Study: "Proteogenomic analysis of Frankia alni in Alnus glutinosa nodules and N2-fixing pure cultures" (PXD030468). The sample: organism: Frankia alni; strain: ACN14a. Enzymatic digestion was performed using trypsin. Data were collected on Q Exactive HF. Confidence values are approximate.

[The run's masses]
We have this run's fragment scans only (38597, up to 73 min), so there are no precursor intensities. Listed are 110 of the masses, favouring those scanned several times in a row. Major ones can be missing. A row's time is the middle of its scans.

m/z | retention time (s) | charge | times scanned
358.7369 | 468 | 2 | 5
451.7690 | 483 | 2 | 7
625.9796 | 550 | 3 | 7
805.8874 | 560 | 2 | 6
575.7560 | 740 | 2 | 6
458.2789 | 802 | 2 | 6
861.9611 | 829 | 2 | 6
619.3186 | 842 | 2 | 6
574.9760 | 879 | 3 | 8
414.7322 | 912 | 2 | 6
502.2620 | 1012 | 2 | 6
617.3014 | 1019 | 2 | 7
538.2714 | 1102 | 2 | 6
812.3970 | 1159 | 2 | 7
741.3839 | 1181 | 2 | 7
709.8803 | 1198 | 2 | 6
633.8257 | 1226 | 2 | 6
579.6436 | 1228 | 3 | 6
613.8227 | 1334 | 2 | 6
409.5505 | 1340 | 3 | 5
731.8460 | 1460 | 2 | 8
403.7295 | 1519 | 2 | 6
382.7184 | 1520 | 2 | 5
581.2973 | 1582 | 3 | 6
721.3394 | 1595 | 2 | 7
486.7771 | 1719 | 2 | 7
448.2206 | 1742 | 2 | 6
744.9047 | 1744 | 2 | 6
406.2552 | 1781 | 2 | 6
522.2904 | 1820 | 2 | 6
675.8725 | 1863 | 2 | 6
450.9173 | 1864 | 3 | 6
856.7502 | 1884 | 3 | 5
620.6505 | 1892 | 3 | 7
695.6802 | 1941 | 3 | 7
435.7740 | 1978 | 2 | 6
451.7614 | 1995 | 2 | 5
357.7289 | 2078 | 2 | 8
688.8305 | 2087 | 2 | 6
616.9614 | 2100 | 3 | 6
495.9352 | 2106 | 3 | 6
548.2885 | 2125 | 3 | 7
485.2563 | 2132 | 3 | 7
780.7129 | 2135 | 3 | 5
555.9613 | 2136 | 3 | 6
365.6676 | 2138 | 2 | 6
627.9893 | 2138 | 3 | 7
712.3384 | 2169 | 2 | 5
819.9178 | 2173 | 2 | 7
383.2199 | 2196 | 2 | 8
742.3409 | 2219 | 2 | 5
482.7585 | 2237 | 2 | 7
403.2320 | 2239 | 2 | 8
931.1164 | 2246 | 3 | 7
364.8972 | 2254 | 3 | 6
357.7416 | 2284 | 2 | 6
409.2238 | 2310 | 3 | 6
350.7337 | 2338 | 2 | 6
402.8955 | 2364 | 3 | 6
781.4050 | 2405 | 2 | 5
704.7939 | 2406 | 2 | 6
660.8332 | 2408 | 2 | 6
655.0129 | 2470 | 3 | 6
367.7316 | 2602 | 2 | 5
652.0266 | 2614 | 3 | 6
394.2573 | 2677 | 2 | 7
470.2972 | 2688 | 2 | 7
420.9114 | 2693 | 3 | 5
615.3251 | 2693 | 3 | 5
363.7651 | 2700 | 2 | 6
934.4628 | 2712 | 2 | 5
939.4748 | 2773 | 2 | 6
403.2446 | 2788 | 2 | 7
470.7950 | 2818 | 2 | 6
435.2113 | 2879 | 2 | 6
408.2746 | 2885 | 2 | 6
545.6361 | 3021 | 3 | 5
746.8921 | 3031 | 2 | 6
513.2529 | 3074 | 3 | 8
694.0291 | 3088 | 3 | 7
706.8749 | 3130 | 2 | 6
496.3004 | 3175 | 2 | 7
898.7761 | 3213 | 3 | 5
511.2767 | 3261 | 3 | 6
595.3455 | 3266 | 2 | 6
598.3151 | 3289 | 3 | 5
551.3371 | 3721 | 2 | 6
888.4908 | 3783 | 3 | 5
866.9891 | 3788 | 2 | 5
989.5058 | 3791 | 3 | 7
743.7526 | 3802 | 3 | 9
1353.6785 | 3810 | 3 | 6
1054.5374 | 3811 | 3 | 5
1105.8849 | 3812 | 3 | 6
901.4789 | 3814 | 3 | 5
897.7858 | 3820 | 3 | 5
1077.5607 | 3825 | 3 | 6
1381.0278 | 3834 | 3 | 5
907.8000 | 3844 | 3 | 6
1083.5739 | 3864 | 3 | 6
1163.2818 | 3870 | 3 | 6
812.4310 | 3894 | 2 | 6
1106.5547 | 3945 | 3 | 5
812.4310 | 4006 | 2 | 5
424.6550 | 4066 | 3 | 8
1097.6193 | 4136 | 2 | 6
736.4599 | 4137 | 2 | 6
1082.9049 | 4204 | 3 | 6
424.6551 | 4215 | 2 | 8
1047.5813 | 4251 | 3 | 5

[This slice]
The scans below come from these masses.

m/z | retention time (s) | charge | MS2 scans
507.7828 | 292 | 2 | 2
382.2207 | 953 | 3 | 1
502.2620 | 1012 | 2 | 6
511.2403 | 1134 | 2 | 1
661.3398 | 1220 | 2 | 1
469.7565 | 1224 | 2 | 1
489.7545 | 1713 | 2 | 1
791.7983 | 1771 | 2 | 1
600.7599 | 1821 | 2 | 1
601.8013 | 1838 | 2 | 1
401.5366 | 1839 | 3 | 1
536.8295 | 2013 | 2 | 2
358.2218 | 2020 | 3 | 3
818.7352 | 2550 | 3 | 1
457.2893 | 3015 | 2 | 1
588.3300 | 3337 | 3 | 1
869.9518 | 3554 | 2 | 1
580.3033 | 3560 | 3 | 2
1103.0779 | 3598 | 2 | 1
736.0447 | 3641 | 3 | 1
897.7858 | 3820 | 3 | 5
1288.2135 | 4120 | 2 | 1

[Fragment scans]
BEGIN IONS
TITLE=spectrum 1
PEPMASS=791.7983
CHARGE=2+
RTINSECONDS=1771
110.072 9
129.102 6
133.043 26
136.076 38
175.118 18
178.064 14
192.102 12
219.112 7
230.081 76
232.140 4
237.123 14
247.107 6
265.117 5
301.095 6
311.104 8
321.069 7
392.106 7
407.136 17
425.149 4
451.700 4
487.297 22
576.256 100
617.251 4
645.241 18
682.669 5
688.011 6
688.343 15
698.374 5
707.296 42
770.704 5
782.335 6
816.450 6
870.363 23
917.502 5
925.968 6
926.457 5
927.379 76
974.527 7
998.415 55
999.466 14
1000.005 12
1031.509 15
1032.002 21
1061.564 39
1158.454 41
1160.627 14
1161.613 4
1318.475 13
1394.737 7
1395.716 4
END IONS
Call: YTC[Carbamidomethyl]C[Carbamidomethyl]AGYMPC[Carbamidomethyl]SGR
Confidence: firm, 99%
Fragment assignments: [(576.26, "y5+"), (927.38, "y8+"), (998.42, "y9+"), (707.30, "y6+"), (1158.45, "y10+"), (136.08, "immonium Y"), (133.04, "immonium C(cam)"), (870.36, "y7+"), (175.12, "y1+"), (407.14, "b3-H2O+"), (237.12, "a2+"), (1318.48, "y11+"), (321.07, "int(C[Carbamidomethyl]C[Carbamidomethyl])"), (392.11, "int(C[Carbamidomethyl]C[Carbamidomethyl]A)"), (247.11, "b2-H2O+"), (265.12, "b2+"), (425.15, "b3+"), (232.14, "y2+")]

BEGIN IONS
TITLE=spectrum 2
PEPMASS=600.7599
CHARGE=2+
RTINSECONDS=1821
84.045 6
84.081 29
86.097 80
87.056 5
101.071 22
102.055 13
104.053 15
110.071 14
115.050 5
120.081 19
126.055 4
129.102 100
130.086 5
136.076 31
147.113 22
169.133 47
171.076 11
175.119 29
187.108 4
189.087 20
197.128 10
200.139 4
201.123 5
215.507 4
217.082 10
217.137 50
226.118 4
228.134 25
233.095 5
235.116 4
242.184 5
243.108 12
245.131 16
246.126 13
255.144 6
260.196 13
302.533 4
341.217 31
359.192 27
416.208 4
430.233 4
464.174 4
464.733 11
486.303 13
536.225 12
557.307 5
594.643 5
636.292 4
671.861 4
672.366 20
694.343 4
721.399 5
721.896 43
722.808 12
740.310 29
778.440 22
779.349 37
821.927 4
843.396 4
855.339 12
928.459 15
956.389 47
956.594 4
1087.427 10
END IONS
Call: LMTDGFNSC[Carbamidomethyl]R
Confidence: tentative, 50%
Other contenders: IMTDGFNSC[Carbamidomethyl]R (tentative, 50%)
Fragment assignments, assuming the first: [(86.10, "immonium L/I"), (217.14, "a2+"), (956.39, "y8+"), (740.31, "y6+"), (175.12, "y1+"), (120.08, "immonium F"), (245.13, "b2+"), (104.05, "immonium M"), (855.34, "y7+"), (536.23, "y4+"), (1087.43, "y9+"), (87.06, "immonium N")]

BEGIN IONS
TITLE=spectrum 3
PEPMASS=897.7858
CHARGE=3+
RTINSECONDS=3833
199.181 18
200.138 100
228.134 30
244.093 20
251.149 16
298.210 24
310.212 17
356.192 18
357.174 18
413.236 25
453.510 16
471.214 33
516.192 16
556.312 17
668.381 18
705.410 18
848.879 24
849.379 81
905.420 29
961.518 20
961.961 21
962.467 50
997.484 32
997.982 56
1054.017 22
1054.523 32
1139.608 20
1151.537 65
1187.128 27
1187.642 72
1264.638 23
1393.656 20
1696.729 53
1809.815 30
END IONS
Call: no confident match

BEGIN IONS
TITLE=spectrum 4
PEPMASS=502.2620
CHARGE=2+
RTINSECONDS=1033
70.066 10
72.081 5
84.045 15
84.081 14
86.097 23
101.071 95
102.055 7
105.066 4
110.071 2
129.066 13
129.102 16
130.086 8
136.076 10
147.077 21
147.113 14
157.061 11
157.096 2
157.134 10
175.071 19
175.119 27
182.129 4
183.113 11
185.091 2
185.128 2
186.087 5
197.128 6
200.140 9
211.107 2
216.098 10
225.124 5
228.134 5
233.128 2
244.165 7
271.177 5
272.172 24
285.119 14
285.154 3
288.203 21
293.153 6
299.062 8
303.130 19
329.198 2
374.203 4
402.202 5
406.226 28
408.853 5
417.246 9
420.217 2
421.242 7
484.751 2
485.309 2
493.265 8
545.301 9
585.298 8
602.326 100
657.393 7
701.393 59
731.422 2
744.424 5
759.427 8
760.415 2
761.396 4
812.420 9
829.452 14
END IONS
Call: unidentified

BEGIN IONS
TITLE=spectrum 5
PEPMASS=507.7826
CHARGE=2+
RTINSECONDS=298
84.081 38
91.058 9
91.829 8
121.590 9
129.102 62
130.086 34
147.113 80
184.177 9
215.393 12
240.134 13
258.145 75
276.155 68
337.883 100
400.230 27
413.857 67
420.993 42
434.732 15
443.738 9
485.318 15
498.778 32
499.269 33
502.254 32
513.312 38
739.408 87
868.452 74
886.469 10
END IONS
Call: KRDIPEEK
Confidence: good, 95%
Fragment assignments: [(739.41, "b6+"), (147.11, "y1+"), (258.15, "y2-H2O+"), (868.45, "b7+"), (276.16, "y2+"), (129.10, "y1-H2O+"), (84.08, "immonium K-NH3"), (513.31, "b4+"), (130.09, "y1-NH3+"), (499.27, "parent-NH3++"), (498.78, "parent-H2O++"), (502.25, "y4+"), (400.23, "b3+"), (434.73, "b7++"), (485.32, "a4+"), (886.47, "y7+"), (443.74, "y7++")]

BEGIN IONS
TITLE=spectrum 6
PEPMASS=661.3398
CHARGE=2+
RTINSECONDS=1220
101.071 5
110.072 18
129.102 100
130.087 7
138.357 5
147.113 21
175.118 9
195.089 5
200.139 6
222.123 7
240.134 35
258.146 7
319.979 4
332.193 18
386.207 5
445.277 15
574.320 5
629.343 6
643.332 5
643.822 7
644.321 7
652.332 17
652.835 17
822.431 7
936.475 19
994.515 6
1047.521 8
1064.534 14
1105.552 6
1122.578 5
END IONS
Call: none found

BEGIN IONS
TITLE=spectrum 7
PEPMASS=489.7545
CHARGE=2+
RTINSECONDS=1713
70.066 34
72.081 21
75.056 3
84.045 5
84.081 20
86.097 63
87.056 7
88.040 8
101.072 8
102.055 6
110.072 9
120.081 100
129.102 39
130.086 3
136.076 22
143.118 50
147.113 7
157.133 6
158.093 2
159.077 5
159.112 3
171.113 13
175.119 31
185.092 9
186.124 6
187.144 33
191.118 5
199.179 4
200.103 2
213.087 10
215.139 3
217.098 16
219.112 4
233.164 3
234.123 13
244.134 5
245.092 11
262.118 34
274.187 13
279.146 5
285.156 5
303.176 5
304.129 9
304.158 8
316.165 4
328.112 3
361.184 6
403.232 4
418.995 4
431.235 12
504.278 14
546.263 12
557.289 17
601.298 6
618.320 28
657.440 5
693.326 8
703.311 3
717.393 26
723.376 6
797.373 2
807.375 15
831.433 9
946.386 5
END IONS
Call: FNVNTEVR
Confidence: firm, 99%
Fragment assignments: [(120.08, "immonium F"), (262.12, "b2+"), (175.12, "y1+"), (618.32, "y5+"), (717.39, "y6+"), (72.08, "immonium V"), (504.28, "y4+"), (234.12, "a2+"), (274.19, "y2+"), (245.09, "b2-NH3+"), (831.43, "y7+"), (87.06, "immonium N"), (102.06, "immonium E"), (601.30, "y5-NH3+"), (361.18, "b3+"), (84.05, "immonium E-H2O"), (403.23, "y3+"), (158.09, "y1-NH3+")]

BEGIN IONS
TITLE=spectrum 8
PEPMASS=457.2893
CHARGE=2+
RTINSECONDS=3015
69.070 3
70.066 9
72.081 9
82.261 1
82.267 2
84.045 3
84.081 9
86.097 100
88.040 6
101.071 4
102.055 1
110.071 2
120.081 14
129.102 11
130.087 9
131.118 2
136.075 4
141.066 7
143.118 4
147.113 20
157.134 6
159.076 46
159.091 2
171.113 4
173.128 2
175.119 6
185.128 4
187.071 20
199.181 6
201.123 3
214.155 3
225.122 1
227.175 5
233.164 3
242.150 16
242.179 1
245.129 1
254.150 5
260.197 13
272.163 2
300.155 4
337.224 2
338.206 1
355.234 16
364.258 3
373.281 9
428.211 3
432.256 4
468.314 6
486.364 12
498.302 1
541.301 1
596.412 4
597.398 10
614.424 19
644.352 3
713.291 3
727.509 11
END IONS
Call: none found

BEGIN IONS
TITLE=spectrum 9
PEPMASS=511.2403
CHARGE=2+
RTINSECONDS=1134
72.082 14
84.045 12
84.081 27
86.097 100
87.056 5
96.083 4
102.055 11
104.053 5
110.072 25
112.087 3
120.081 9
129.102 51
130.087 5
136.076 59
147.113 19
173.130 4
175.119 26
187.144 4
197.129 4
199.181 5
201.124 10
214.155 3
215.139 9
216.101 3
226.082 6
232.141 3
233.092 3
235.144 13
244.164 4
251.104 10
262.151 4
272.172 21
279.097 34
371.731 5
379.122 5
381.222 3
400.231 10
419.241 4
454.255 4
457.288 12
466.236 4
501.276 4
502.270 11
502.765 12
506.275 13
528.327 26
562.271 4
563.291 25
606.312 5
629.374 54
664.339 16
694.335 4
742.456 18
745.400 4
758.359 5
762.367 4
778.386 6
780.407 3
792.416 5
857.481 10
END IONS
Call: ENNTGSFPR
Confidence: good, 95%
Fragment assignments: [(175.12, "y1+"), (563.29, "y5+"), (272.17, "y2+"), (664.34, "y6+"), (506.28, "y4+"), (84.05, "immonium E-H2O"), (102.06, "a1+"), (120.08, "immonium F"), (226.08, "b2-H2O+"), (778.39, "y7+"), (87.06, "immonium N"), (419.24, "y3+"), (112.09, "immonium R-NH3"), (216.10, "a2+")]

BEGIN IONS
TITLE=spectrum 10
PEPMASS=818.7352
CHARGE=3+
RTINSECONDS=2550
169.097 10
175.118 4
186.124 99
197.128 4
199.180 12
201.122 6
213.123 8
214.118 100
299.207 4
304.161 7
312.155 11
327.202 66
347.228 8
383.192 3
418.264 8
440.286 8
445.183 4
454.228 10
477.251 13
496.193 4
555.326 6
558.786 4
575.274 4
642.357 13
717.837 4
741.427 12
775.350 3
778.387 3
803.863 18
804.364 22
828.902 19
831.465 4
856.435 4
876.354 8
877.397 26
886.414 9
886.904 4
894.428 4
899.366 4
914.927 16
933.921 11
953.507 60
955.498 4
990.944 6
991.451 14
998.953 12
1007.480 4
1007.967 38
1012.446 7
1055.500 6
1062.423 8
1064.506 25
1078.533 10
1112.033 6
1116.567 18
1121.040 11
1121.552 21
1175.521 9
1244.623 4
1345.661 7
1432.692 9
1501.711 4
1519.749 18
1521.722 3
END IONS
Call: unidentified

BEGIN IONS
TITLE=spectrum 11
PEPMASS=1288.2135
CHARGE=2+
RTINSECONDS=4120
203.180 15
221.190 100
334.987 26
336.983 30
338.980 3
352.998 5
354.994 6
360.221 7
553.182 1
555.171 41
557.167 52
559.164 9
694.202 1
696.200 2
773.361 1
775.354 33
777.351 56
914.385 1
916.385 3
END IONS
Call: no reliable match

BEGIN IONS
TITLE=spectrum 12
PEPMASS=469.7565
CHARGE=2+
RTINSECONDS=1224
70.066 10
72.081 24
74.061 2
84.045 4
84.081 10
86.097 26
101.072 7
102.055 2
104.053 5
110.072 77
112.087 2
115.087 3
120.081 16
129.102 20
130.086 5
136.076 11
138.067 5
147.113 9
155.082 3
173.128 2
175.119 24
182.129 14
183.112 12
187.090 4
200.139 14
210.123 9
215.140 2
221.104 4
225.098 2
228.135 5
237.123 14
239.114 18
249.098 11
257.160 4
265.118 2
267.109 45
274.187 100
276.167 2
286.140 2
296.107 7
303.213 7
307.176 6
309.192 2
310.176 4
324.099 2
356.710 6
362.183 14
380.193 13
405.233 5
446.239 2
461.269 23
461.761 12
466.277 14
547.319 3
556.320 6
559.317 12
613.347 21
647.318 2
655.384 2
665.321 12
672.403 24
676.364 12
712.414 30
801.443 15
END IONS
Call: HEIIGDVR
Confidence: firm, 99%
Fragment assignments: [(274.19, "y2+"), (110.07, "immonium H"), (267.11, "b2+"), (86.10, "immonium L/I"), (672.40, "y6+"), (175.12, "y1+"), (72.08, "immonium V"), (239.11, "a2+"), (801.44, "y7+"), (362.18, "b3-H2O+"), (380.19, "b3+"), (559.32, "y5+"), (665.32, "b6+"), (249.10, "b2-H2O+"), (84.05, "immonium E-H2O"), (257.16, "y2-NH3+"), (102.06, "immonium E"), (446.24, "y4+"), (286.14, "int(IGD)"), (655.38, "y6-NH3+"), (647.32, "b6-H2O+"), (112.09, "immonium R-NH3")]

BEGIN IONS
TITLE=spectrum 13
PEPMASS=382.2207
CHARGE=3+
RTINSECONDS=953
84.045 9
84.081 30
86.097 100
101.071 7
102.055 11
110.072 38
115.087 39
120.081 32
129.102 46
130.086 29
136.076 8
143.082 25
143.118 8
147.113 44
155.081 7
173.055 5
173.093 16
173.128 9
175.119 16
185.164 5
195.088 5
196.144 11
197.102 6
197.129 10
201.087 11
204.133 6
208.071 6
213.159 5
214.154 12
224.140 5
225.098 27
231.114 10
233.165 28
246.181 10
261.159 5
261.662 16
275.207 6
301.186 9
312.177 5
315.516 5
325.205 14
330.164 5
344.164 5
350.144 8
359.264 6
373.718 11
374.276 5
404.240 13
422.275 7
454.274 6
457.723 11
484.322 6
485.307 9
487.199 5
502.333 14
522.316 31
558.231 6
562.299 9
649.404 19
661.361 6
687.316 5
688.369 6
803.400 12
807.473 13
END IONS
Call: LSHPDHVLVK
Confidence: firm, 99%
Fragment assignments: [(86.10, "immonium L/I"), (129.10, "y1-H2O+"), (147.11, "y1+"), (110.07, "immonium H"), (84.08, "immonium K-NH3"), (130.09, "y1-NH3+"), (807.47, "y7+"), (404.24, "y7++"), (246.18, "y2+"), (562.30, "int(PDHVL)"), (173.13, "a2+"), (350.14, "int(HPD)"), (359.26, "y3+"), (344.16, "b6++"), (687.32, "b6+"), (315.52, "y8+++")]

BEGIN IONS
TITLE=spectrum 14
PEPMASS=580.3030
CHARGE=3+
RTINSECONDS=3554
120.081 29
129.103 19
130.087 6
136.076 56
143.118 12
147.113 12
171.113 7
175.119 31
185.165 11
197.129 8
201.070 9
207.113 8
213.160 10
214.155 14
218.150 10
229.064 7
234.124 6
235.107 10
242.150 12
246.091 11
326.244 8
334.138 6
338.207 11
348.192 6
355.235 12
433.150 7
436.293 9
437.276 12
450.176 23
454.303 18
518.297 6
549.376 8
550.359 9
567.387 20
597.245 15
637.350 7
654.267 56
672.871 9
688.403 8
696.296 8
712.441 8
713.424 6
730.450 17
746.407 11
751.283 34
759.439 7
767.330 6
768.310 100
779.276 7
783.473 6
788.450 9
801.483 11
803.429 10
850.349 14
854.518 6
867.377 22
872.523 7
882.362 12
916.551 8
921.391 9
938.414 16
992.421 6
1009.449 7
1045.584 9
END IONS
Call: QILVIYAAVNGFC[Carbamidomethyl]DR
Confidence: firm, 99%
Fragment assignments: [(768.31, "y6+"), (136.08, "immonium Y"), (654.27, "y5+"), (751.28, "y6-NH3+"), (175.12, "y1+"), (120.08, "immonium F"), (450.18, "y3+"), (867.38, "y7+"), (567.39, "b5+"), (454.30, "b4+"), (730.45, "b6+"), (938.41, "y8+"), (597.25, "y4+"), (850.35, "y7-NH3+"), (214.16, "a2+"), (242.15, "b2+"), (437.28, "b4-NH3+"), (355.24, "b3+"), (143.12, "int(AV-CO)"), (338.21, "b3-NH3+"), (801.48, "b7+"), (185.17, "int(LV-CO)"), (235.11, "int(YA)"), (213.16, "int(LV)"), (550.36, "b5-NH3+"), (436.29, "b4-H2O+"), (921.39, "y8-NH3+"), (549.38, "b5-H2O+"), (712.44, "b6-H2O+"), (207.11, "int(YA-CO)"), (326.24, "int(ILV)"), (872.52, "b8+"), (433.15, "y3-NH3+"), (171.11, "int(AV)"), (1009.45, "y9+"), (713.42, "b6-NH3+"), (348.19, "int(IYA)"), (854.52, "b8-H2O+"), (992.42, "y9-NH3+"), (783.47, "b7-H2O+")]

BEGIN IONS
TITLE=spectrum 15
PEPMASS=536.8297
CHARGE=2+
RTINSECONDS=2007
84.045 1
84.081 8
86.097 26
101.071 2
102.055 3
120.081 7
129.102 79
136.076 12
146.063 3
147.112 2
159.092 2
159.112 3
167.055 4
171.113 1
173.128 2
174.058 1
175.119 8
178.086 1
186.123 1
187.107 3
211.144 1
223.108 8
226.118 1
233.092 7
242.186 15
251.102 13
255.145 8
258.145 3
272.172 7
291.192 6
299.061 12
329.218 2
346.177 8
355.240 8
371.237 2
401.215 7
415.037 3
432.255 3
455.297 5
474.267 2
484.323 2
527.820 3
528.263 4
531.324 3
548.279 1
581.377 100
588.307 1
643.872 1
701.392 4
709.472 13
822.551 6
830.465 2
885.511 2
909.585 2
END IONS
Call: YSLKPLVPR
Confidence: firm, 99%
Fragment assignments: [(581.38, "y5+"), (86.10, "immonium L/I"), (242.19, "int(LK)"), (709.47, "y6+"), (251.10, "b2+"), (136.08, "immonium Y"), (346.18, "b3-H2O+"), (84.08, "immonium K-NH3"), (355.24, "y6++"), (175.12, "y1+"), (255.15, "y2-NH3+"), (223.11, "a2+"), (272.17, "y2+"), (233.09, "b2-H2O+"), (291.19, "y5++"), (822.55, "y7+"), (455.30, "y8++"), (527.82, "parent-H2O++"), (909.59, "y8+"), (484.32, "y4+"), (371.24, "y3+"), (474.27, "b4-H2O+"), (329.22, "int(SLK)"), (211.14, "int(PL)")]

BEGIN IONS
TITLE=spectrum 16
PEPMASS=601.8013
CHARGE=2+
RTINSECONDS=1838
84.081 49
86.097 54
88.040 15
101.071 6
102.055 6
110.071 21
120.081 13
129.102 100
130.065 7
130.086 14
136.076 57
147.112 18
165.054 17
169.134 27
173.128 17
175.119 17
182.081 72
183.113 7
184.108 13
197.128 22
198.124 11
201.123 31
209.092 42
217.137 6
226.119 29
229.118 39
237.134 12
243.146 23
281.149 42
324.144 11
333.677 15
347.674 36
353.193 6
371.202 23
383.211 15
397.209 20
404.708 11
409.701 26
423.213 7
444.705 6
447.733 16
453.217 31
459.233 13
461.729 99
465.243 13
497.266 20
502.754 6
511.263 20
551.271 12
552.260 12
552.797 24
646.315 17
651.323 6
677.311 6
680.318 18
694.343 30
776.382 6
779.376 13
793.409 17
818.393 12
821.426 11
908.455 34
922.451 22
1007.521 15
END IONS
Call: NKQWHVEVY
Confidence: firm, 99%
Fragment assignments: [(461.73, "b7++"), (182.08, "y1+"), (136.08, "immonium Y"), (84.08, "immonium K-NH3"), (281.15, "y2+"), (229.12, "int(VE)"), (347.67, "b5++"), (453.22, "b7-NH3++"), (201.12, "int(VE-CO)"), (694.34, "b5+"), (226.12, "b2-NH3+"), (243.15, "b2+"), (371.20, "b3+"), (922.45, "b7+"), (110.07, "immonium H"), (397.21, "b6++"), (511.26, "b8++"), (793.41, "b6+"), (646.32, "y5+"), (465.24, "int(HVEV)"), (551.27, "int(QWHV)"), (237.13, "int(HV)"), (324.14, "int(WH)"), (423.21, "int(WHV)"), (677.31, "b5-NH3+"), (776.38, "b6-NH3+"), (353.19, "b3-H2O+"), (502.75, "b8-NH3++"), (101.07, "immonium Q"), (102.06, "immonium E")]

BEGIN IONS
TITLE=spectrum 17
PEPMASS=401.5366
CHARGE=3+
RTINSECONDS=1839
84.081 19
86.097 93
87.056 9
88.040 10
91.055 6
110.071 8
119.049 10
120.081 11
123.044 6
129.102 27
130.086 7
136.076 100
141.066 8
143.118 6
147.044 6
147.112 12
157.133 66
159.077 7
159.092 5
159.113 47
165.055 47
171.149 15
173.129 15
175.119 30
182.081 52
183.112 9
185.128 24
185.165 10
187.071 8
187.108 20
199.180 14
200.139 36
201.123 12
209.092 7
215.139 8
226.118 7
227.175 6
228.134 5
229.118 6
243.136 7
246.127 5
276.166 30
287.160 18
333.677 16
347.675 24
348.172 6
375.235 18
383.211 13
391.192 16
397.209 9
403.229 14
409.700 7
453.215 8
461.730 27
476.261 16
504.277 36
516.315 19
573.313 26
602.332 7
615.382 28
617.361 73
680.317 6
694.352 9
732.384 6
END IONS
Same neutral mass as scan 16, in a different charge state and at about the same time. The peaks in common include that scan's b5++, b6++, b7++ and y1+.
Call: NKQWHVEVY
Confidence: firm, 98%
Fragment assignments: [(136.08, "immonium Y"), (182.08, "y1+"), (461.73, "b7++"), (347.68, "b5++"), (84.08, "immonium K-NH3"), (397.21, "b6++"), (87.06, "a1+"), (110.07, "immonium H"), (453.22, "b7-NH3++"), (226.12, "b2-NH3+"), (159.09, "immonium W")]

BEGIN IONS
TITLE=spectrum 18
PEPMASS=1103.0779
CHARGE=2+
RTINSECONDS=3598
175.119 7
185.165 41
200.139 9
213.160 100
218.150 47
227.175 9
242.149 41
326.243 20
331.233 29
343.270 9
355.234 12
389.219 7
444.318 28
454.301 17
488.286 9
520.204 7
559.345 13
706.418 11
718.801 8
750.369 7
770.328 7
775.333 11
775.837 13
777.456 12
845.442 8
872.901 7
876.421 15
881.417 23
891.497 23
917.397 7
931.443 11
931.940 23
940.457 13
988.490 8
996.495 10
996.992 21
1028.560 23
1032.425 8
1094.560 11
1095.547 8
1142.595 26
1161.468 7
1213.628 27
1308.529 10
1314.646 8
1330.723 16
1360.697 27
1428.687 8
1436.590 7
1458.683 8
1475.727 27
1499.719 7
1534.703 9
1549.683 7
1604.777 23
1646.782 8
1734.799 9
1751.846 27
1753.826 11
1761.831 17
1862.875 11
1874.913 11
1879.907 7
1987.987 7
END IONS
Call: VLIQFEDFANHNAFDLLAK
Confidence: good, 90%
Fragment assignments: [(213.16, "b2+"), (218.15, "y2+"), (185.17, "a2+"), (242.15, "int(IQ)"), (331.23, "y3+"), (444.32, "y4+"), (1475.73, "y13+"), (1213.63, "y11+"), (1360.70, "y12+"), (1751.85, "y15+"), (1142.60, "y10+"), (1604.78, "y14+"), (881.42, "b15++"), (1028.56, "y9+"), (931.94, "y16-NH3++"), (891.50, "y8+"), (996.99, "y17++"), (326.24, "b3+"), (1761.83, "b15+"), (454.30, "b4+"), (876.42, "y15++"), (559.35, "y5+"), (940.46, "y16++"), (355.23, "int(LIQ)"), (777.46, "y7+"), (931.44, "y16-H2O++"), (1094.56, "parent-NH3++"), (1874.91, "b16+"), (1862.88, "y16-NH3+"), (706.42, "y6+"), (200.14, "y2-H2O+"), (1734.80, "y15-NH3+"), (227.18, "int(LI)"), (988.49, "y17-NH3++"), (1314.65, "b11+"), (845.44, "b7+"), (1646.78, "b14+"), (1428.69, "b12+"), (1458.68, "y13-NH3+"), (1987.99, "b17+"), (1879.91, "y16+"), (750.37, "b13++"), (872.90, "b15-NH3++"), (1499.72, "b13+"), (389.22, "int(IQF)"), (520.20, "int(QFED)")]

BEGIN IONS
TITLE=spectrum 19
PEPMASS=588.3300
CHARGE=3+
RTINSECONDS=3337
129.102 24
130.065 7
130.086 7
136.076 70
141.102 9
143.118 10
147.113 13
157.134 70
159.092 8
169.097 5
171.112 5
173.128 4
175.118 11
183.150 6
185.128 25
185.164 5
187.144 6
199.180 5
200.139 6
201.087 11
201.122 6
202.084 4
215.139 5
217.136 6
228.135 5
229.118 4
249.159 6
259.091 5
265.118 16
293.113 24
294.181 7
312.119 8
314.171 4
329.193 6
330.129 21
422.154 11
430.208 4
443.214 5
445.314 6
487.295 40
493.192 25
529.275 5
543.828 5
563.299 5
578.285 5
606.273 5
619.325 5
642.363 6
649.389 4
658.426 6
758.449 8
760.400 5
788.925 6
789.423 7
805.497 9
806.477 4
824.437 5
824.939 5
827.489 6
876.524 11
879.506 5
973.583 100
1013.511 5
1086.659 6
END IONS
Call: LASDRNIDQVLLEFK at M+2
Confidence: fair, 75%
Fragment assignments: [(157.13, "a2+"), (185.13, "b2+"), (129.10, "y1-H2O+"), (147.11, "y1+"), (876.52, "y7+"), (789.42, "y13++ 13C"), (130.09, "y1-NH3+"), (294.18, "y2+"), (788.93, "y13++"), (824.94, "y14++ 13C"), (824.44, "y14++"), (1013.51, "b9+"), (430.21, "int(ASDR)"), (649.39, "y5+")]

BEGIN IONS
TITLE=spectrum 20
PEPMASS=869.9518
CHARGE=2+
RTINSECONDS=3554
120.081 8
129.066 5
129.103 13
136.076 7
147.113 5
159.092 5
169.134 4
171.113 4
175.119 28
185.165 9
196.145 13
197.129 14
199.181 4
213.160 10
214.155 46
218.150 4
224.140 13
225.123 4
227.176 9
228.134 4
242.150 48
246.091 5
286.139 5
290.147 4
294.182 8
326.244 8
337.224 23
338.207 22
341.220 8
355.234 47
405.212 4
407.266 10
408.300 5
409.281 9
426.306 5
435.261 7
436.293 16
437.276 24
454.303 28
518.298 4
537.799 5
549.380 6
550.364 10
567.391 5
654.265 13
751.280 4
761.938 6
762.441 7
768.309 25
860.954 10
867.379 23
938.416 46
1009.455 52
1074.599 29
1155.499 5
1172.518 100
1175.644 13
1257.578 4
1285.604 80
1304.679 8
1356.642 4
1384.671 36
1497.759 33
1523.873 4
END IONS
Same neutral mass as scan 14, in a different charge state and at about the same time. Recurring here: scan 14's b4+, b5+, y1+, y5+, y6+, y7+, y8+ and y9+.
Call: QILVIYAAVNGFC[Carbamidomethyl]DR
Confidence: firm, 99%
Fragment assignments: [(1172.52, "y10+"), (1285.60, "y11+"), (1009.46, "y9+"), (242.15, "b2+"), (355.23, "b3+"), (938.42, "y8+"), (214.16, "a2+"), (1384.67, "y12+"), (1497.76, "y13+"), (175.12, "y1+"), (454.30, "b4+"), (768.31, "y6+"), (437.28, "b4-NH3+"), (867.38, "y7+"), (337.22, "b3-H2O+"), (338.21, "b3-NH3+"), (436.29, "b4-H2O+"), (224.14, "b2-H2O+"), (654.27, "y5+"), (213.16, "int(LV)"), (550.36, "b5-NH3+"), (860.95, "parent-H2O++"), (227.18, "int(IL)"), (185.17, "int(LV-CO)"), (120.08, "immonium F"), (326.24, "int(ILV)"), (136.08, "immonium Y"), (549.38, "b5-H2O+"), (567.39, "b5+"), (1155.50, "y10-NH3+"), (426.31, "a4+"), (751.28, "y6-NH3+"), (199.18, "int(IL-CO)"), (405.21, "int(YAAV)"), (225.12, "b2-NH3+"), (171.11, "int(AV)"), (290.15, "y2+")]

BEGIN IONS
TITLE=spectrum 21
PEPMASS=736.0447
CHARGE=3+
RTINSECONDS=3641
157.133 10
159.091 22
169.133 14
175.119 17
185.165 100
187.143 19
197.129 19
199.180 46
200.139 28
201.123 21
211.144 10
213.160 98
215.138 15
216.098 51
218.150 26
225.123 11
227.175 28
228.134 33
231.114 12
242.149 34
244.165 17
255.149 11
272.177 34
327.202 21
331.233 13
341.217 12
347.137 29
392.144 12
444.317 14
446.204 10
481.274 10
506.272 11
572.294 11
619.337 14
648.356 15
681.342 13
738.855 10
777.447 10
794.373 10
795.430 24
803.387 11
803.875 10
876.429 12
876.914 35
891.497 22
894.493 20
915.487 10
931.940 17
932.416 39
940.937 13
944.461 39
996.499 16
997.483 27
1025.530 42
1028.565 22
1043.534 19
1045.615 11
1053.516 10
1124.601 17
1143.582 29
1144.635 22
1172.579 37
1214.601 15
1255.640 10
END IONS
Relative to scan 18, this peptide measures about 0.97 Da heavier. Recurring here: scan 18's b2+, y2+, y3+, y4+, y7+, y8+ and y9+. Moved by the same mass, divided by the ion's charge: scan 18's y10+ to 1143.58, y11+ to 1214.60, y15++ to 876.91, y16++ to 940.94, y17++ to 997.48.
Call: VLIQFEDFAN[Deamidated]HNAFDLLAK
Confidence: firm, 98%
Fragment assignments: [(185.17, "a2+"), (213.16, "b2+"), (932.42, "y16-NH3++"), (876.91, "y15++"), (1143.58, "y10+"), (200.14, "y2-H2O+"), (997.48, "y17++"), (218.15, "y2+"), (1028.57, "y9+"), (891.50, "y8+"), (201.12, "y2-NH3+"), (931.94, "y16-H2O++"), (1214.60, "y11+"), (444.32, "y4+"), (940.94, "y16++"), (331.23, "y3+"), (681.34, "y12++"), (392.14, "int(FED)"), (803.39, "y14++"), (572.29, "y10++"), (506.27, "y9-NH3++"), (777.45, "y7+"), (738.86, "y13++"), (794.37, "y14-H2O++")]

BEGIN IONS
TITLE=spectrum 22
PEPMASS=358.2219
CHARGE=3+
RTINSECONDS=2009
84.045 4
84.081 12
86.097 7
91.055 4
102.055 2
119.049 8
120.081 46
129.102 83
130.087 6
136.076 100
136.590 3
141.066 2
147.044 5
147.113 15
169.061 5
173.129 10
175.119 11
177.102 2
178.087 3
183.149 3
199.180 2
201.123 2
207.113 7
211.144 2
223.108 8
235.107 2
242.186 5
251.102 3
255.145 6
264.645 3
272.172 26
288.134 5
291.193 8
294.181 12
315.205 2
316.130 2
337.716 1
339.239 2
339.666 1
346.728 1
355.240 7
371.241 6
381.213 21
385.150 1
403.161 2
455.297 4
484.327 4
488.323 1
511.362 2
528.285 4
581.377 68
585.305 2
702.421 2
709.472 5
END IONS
Same neutral mass as scan 15, at another charge and at about the same time. The peaks in common include scan 15's y2+, y3+, y4+, y5+, y5++, y6+, y6++ and y8++.
Call: YSLKPLVPR
Confidence: firm, 99%
Fragment assignments: [(136.08, "immonium Y"), (581.38, "y5+"), (272.17, "y2+"), (84.08, "immonium K-NH3"), (175.12, "y1+"), (173.13, "int(SL-CO)"), (223.11, "a2+"), (291.19, "y5++"), (355.24, "y6++"), (86.10, "immonium L/I"), (371.24, "y3+"), (255.15, "y2-NH3+"), (242.19, "int(LK)"), (709.47, "y6+"), (484.33, "y4+"), (455.30, "y8++"), (183.15, "int(PL-CO)"), (251.10, "b2+"), (136.59, "y2++"), (211.14, "int(PL)"), (702.42, "b6+"), (201.12, "int(SL)"), (339.24, "int(LKP)"), (346.73, "y6-NH3++")]

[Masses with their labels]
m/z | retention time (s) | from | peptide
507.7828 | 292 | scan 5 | KRDIPEEK
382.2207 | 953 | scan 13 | LSHPDHVLVK
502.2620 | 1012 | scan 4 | unlabelled
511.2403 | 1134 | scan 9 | ENNTGSFPR
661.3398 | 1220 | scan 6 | unlabelled
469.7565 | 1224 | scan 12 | HEIIGDVR
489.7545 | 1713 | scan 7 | FNVNTEVR
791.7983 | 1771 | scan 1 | YTC[Carbamidomethyl]C[Carbamidomethyl]AGYMPC[Carbamidomethyl]SGR
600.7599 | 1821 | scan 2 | LMTDGFNSC[Carbamidomethyl]R (I or L uncertain)
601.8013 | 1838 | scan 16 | NKQWHVEVY
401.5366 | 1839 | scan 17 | NKQWHVEVY
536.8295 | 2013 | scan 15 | YSLKPLVPR
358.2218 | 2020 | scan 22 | YSLKPLVPR
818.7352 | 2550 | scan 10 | unlabelled
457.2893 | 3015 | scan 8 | unlabelled
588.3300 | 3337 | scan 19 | LASDRNIDQVLLEFK at M+2 (uncertain)
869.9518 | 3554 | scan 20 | QILVIYAAVNGFC[Carbamidomethyl]DR
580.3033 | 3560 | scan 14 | QILVIYAAVNGFC[Carbamidomethyl]DR
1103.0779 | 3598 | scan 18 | VLIQFEDFANHNAFDLLAK
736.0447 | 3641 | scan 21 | VLIQFEDFAN[Deamidated]HNAFDLLAK
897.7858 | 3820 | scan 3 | unlabelled
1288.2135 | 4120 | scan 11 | unlabelled